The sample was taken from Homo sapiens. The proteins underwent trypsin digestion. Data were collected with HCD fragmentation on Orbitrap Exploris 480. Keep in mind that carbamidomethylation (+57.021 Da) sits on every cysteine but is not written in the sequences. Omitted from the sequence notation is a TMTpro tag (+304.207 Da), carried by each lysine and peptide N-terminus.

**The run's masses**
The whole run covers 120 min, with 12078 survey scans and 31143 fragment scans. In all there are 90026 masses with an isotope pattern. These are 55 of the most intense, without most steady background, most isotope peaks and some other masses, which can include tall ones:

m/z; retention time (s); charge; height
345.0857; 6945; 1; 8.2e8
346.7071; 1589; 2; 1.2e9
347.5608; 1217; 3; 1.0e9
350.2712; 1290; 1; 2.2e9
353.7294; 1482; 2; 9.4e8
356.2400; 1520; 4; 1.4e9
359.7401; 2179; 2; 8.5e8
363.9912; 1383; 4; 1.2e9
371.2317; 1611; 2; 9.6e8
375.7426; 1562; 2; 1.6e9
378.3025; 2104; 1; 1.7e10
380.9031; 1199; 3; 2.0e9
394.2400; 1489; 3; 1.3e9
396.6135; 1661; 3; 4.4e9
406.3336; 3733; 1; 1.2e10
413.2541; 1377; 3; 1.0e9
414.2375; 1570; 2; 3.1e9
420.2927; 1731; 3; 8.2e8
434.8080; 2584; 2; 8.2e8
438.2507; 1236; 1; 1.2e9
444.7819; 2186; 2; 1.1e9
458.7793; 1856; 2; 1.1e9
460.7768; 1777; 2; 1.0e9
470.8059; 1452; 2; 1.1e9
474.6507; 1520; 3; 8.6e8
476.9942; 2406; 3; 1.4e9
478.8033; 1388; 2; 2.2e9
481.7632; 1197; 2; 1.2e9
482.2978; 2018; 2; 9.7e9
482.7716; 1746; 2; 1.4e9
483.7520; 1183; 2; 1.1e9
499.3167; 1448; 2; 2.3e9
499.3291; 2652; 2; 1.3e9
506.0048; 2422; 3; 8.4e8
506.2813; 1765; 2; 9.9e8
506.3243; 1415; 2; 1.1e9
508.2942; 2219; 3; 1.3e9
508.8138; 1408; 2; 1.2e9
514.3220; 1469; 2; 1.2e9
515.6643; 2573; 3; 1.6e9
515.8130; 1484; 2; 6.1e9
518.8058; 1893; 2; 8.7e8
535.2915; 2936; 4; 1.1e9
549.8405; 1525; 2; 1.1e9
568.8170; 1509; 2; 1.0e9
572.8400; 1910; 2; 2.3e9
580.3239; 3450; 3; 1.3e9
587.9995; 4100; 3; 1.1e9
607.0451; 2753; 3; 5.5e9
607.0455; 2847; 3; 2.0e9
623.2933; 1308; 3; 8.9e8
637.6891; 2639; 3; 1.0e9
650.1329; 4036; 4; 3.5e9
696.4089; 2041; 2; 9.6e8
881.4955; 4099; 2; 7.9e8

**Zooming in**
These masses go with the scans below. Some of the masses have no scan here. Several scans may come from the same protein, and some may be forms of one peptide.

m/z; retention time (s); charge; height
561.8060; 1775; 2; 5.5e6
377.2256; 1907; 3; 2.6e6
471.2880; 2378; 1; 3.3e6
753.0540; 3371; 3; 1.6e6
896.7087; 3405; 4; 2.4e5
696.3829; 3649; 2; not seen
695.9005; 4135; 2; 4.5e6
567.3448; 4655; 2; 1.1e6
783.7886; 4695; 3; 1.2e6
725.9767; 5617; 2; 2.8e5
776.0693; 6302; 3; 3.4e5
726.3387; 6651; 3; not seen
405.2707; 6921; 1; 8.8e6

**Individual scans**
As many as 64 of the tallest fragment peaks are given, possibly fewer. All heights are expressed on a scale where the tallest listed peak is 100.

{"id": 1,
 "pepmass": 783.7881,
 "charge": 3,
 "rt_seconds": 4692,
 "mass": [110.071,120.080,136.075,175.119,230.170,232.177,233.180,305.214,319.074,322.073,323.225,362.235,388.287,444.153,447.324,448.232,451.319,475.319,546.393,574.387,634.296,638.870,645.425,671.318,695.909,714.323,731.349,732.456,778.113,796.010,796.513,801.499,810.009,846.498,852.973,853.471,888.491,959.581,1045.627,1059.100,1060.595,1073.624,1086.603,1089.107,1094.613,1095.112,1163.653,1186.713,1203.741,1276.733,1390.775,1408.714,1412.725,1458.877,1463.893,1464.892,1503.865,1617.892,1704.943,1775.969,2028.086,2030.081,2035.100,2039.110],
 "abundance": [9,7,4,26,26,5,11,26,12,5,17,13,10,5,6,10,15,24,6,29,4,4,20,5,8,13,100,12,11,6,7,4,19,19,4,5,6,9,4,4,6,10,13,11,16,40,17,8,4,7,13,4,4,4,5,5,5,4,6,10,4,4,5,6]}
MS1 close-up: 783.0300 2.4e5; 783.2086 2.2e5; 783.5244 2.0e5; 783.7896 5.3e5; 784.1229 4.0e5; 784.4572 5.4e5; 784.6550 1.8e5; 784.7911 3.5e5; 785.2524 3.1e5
Fragment ions: 175.12 y1, 448.23 y3, 634.30 y5, 731.35 y6, 1163.65 y7, 1276.73 y8, 638.87 y8^2, 1390.78 y9, 1503.87 y10, 1617.89 y11, 1704.94 y12, 852.97 y12^2, 1775.97 y13, 888.49 y13^2, 362.24 b1, 475.32 b2, 574.39 b3, 645.43 b4, 732.46 b5, 846.50 b6, 959.58 b7, 1073.62 b8, 1186.71 b9, 810.01 b10^2, 714.32 y6-17, 801.50 b10-17^2, 447.32 a2, 546.39 a3, 1045.63 a8, 778.11 precursor-17^3, 444.15 int. PGEC, 305.21 intact tag, 853.47 y12^2 isotope
Leading candidate: GLVASNLNLKPGECLR, almost certain, 99%

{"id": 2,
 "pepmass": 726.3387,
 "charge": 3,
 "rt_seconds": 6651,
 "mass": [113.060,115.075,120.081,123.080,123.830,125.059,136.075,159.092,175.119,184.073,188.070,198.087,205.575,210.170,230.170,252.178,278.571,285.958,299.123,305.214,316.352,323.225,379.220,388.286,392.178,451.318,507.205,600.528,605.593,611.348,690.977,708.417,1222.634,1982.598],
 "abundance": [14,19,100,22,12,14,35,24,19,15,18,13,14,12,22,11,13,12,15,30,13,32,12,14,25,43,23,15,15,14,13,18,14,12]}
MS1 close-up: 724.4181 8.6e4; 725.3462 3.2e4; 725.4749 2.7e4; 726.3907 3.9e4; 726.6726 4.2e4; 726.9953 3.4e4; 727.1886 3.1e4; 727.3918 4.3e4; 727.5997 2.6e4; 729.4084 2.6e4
Fragment ions: no assignments
Leading candidate: none found

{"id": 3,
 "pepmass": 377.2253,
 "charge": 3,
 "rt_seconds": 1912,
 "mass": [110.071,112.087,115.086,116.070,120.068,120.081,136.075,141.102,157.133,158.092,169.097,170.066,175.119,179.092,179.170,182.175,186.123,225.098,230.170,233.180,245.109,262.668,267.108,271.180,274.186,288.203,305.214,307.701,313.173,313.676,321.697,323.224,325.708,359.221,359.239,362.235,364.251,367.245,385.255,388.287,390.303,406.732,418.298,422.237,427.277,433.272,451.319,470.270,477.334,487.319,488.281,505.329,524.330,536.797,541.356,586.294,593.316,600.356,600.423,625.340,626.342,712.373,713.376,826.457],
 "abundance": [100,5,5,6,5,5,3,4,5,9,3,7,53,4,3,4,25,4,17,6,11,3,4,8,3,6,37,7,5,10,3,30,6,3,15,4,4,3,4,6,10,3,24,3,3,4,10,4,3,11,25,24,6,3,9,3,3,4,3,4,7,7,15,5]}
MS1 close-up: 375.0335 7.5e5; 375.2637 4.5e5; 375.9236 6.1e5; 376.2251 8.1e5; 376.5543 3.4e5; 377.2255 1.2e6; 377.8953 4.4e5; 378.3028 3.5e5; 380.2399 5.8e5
Fragment ions: 175.12 y1, 288.20 y2, 359.24 y3, 488.28 y4, 625.34 y5, 313.17 y5^2, 712.37 y6, 418.30 b1, 505.33 b2, 321.70 b3^2, 158.09 y1-17, 470.27 y4-18, 487.32 b2-18, 390.30 a1, 477.33 a2, 225.10 int. SH, 267.11 int. HE, 110.07 imm H, 112.09 imm R-17, 305.21 intact tag
Leading candidate: LSHEALR, almost certain, 99%

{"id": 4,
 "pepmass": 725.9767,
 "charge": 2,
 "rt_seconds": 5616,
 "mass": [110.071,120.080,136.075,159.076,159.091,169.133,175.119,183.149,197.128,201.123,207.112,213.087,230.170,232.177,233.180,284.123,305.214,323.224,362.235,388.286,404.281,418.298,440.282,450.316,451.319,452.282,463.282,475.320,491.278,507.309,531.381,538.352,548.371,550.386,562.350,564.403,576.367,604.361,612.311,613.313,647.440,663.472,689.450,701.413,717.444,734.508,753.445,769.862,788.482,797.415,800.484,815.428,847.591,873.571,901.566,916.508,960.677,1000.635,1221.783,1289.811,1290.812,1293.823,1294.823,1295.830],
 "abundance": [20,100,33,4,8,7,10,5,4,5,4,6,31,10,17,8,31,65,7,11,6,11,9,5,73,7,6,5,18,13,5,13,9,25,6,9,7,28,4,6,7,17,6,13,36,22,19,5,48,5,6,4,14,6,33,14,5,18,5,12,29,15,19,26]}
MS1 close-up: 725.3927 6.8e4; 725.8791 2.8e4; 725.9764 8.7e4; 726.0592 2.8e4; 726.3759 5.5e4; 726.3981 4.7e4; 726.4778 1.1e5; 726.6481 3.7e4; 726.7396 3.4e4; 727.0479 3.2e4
Fragment ions: 451.32 y1, 550.39 y2, 663.47 y3, 734.51 y4, 847.59 y5, 960.68 y6, 362.24 b1, 491.28 b2, 604.36 b3, 717.44 b4, 788.48 b5, 901.57 b6, 1000.64 b7, 463.28 a2, 576.37 a3, 689.45 a4, 873.57 a6, 305.21 intact tag
Leading candidate: GELLALVK, almost certain, 99%

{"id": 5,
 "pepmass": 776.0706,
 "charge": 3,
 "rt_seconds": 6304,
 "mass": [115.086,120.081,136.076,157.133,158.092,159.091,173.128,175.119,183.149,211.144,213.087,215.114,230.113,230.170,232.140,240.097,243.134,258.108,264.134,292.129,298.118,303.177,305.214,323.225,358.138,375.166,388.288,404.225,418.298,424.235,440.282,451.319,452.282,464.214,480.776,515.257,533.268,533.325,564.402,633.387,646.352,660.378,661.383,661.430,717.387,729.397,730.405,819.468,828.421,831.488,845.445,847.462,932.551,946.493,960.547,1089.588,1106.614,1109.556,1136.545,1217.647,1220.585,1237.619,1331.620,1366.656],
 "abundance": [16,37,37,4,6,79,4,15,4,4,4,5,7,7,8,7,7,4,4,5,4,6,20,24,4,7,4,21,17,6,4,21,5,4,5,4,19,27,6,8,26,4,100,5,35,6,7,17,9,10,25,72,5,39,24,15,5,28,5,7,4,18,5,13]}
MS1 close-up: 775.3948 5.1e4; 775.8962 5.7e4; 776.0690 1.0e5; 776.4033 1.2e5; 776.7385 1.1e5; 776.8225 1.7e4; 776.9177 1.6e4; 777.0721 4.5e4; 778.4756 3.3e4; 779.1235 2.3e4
Fragment ions: 175.12 y1, 232.14 y2, 303.18 y3, 404.23 y4, 533.27 y5, 646.35 y6, 717.39 y7, 845.45 y8, 946.49 y9, 1109.56 y10, 1237.62 y11, 1366.66 y12, 418.30 b1, 533.33 b2, 661.38 b3, 847.46 b4, 960.55 b5, 1089.59 b6, 1217.65 b7, 158.09 y1-17, 215.11 y2-17, 515.26 y5-18, 828.42 y8-17, 1220.59 y11-17, 633.39 a3, 819.47 a4, 932.55 a5, 230.11 int. TQ, 240.10 int. EQ-18, 243.13 int. LE, 258.11 int. EQ, 264.13 int. QY-28, 292.13 int. QY, 464.21 int. YTQA, 136.08 imm Y, 159.09 imm W, 305.21 intact tag
Leading candidate: IDQWLEQYTQAIETAGR, almost certain, 99%

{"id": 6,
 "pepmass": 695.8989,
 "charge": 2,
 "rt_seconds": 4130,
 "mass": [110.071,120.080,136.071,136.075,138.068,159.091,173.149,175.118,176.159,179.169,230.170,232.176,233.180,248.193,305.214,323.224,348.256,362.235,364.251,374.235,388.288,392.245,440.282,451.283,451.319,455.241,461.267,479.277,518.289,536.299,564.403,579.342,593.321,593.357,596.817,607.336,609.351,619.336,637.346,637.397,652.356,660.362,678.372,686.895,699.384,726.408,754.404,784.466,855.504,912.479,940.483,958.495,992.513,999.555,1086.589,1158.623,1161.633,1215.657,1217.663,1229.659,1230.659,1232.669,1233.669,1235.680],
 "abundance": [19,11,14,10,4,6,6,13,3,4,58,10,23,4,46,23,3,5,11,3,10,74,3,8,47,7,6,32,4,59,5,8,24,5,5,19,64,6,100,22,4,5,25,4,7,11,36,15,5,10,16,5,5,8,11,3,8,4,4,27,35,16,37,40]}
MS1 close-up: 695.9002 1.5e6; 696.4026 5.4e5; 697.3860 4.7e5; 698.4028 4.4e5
Fragment ions: 451.32 y1, 637.40 y2, 784.47 y3, 855.50 y4, 999.56 y6, 392.25 b1, 479.28 b2, 536.30 b3, 607.34 b4, 754.40 b5, 940.48 b6, 461.27 b2-18, 518.29 b3-18, 364.25 a1, 451.28 a2, 579.34 a4, 726.41 a5, 686.90 precursor-18^2, 120.08 imm F, 159.09 imm W, 305.21 intact tag
Leading candidate: SSGAFWK, almost certain, 99%

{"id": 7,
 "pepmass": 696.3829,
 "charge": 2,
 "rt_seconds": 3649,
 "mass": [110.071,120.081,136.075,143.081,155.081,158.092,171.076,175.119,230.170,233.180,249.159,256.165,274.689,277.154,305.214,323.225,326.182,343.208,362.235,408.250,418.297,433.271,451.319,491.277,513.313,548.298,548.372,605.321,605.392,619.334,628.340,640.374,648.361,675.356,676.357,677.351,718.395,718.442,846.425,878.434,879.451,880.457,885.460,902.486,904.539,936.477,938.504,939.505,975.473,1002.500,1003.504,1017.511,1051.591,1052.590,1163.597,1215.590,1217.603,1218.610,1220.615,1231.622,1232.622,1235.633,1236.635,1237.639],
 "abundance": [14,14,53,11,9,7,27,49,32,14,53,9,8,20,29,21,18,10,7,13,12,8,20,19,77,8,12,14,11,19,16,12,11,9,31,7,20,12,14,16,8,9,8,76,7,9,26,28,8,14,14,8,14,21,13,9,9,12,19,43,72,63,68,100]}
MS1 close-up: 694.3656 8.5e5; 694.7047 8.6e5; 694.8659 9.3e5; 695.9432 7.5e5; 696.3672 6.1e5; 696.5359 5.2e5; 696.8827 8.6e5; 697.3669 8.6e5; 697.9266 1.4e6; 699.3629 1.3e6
Fragment ions: 175.12 y1, 343.21 y3, 513.31 y5, 628.34 y6, 418.30 b1, 879.45 b5, 936.48 b6, 158.09 y1-17, 326.18 y3-17, 305.21 intact tag
Leading candidate: ICSVDGIPAR, highly likely, 90%

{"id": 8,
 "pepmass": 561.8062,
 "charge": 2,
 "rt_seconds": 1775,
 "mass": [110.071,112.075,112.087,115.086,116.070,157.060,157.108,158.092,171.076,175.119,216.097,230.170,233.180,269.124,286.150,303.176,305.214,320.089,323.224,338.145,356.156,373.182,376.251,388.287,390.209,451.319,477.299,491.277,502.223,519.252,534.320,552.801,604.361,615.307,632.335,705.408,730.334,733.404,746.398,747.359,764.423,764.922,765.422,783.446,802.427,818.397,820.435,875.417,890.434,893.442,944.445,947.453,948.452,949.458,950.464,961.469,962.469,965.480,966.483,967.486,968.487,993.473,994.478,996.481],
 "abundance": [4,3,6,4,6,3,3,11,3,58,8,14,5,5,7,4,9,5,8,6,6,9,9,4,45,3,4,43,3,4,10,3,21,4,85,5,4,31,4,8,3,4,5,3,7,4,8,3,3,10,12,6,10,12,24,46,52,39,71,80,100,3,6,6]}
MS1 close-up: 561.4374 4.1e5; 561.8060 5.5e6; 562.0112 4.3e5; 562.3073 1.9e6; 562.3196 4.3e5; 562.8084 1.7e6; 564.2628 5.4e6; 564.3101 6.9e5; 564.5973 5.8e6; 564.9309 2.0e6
Fragment ions: 175.12 y1, 303.18 y2, 390.21 y3, 519.25 y4, 632.34 y5, 747.36 y6, 376.25 b1, 491.28 b2, 604.36 b3, 733.40 b4, 820.44 b5, 157.11 y1-18, 158.09 y1-17, 286.15 y2-17, 373.18 y3-17, 502.22 y4-17, 615.31 y5-17, 730.33 y6-17, 802.43 b5-18, 705.41 a4, 552.80 precursor-18^2, 112.09 imm R-17, 305.21 intact tag
Leading candidate: ADLESQR, almost certain, 99%

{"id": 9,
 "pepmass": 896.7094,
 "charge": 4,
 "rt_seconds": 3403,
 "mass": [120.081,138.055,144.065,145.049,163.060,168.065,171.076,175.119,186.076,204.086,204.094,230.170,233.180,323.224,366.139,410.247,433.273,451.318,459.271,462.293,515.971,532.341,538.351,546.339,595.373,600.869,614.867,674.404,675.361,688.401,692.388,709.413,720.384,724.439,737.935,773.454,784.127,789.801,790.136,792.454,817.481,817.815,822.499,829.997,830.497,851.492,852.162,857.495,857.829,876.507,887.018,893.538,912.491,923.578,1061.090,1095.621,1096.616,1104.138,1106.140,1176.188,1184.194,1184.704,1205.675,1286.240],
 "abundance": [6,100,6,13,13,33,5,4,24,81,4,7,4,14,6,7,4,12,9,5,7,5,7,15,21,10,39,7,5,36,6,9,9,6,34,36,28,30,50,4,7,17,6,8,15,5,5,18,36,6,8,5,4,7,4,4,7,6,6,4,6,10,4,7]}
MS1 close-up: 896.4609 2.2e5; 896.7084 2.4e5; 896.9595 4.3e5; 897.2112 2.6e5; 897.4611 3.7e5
Fragment ions: no assignments
Leading candidate: unassigned

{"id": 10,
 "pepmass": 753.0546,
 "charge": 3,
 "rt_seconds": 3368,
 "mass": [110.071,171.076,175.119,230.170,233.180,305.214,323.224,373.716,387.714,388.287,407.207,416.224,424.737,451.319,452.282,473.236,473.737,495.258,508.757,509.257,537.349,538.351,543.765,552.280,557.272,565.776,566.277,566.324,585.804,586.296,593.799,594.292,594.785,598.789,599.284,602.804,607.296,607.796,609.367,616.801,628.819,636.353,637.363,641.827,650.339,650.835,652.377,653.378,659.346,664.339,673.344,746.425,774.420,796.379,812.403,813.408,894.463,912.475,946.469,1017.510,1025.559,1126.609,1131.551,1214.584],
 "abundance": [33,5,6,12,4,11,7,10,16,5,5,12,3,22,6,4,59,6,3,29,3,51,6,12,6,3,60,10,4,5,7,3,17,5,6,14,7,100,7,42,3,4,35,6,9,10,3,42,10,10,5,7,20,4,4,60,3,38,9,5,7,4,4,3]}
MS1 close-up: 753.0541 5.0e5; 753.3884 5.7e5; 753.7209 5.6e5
Fragment ions: 451.32 y1, 538.35 y2, 653.38 y3, 813.41 y4, 407.21 y4^2, 912.48 y5, 1025.56 y6, 1126.61 y7, 452.28 b1, 566.32 b2, 637.36 b3, 774.42 b4, 387.71 b4^2, 416.22 b5^2, 946.47 b6, 473.74 b6^2, 1017.51 b7, 509.26 b7^2, 1131.55 b8, 566.28 b8^2, 616.80 b9^2, 673.34 b10^2, 636.35 y3-17, 796.38 y4-17, 894.46 y5-18, 557.27 b8-18^2, 1214.58 b9-18, 607.80 b9-18^2, 664.34 b10-18^2, 609.37 a3, 746.43 a4, 110.07 imm H, 305.21 intact tag
Leading candidate: FNAHGDANTIVCN[Deamidated]SK, almost certain, 99%

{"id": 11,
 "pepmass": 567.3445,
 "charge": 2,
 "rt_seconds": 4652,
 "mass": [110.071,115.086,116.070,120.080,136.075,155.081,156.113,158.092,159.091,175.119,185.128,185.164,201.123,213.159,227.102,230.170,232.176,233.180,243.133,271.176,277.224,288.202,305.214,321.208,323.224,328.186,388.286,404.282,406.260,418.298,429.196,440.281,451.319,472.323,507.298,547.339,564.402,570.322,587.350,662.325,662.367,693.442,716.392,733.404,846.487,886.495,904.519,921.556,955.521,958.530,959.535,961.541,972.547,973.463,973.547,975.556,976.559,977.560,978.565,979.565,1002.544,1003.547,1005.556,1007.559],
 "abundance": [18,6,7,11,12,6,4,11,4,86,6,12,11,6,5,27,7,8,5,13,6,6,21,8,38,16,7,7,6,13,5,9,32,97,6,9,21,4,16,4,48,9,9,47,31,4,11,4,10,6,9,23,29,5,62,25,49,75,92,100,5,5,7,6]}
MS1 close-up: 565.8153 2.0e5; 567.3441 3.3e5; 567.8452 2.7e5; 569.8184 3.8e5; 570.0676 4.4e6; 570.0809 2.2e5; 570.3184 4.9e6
Fragment ions: 175.12 y1, 288.20 y2, 472.32 y4, 587.35 y5, 716.39 y6, 418.30 b1, 547.34 b2, 662.37 b3, 733.40 b4, 846.49 b5, 158.09 y1-17, 271.18 y2-17, 570.32 y5-17, 429.20 int. EDAL, 305.21 intact tag
Leading candidate: LEDALLR, almost certain, 99%

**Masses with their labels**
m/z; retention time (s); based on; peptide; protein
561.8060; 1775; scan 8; ADLESQR; RRAS
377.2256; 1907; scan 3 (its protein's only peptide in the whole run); LSHEALR; CPT1A (rests on one peptide)
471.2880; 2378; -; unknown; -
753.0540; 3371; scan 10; FNAHGDANTIVCN[Deamidated]SK; LGALS1
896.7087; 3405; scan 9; unknown; -
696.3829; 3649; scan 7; ICSVDGIPAR; RRAS
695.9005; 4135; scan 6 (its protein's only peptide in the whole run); SSGAFWK; AZGP1 (rests on one peptide)
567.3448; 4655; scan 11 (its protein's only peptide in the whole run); LEDALLR; SYNM (rests on one peptide)
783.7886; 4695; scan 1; GLVASNLNLKPGECLR; LGALS1
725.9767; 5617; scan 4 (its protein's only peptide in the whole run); GELLALVK; CDK5RAP3 (rests on one peptide)
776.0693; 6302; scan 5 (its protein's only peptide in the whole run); IDQWLEQYTQAIETAGR; LSP1 (rests on one peptide)
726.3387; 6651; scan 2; unknown; -
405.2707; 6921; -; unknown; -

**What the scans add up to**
- Scans 1 and 10: 2 peptides of Galectin-1 (LGALS1, P09382). These scans cover residues 4-19 and 50-64 of its 135 residues.
- Scans 7 and 8: 2 peptides of Ras-related protein R-Ras (RRAS, P10301). These scans cover residues 69-78 and 144-150 of its 218 residues.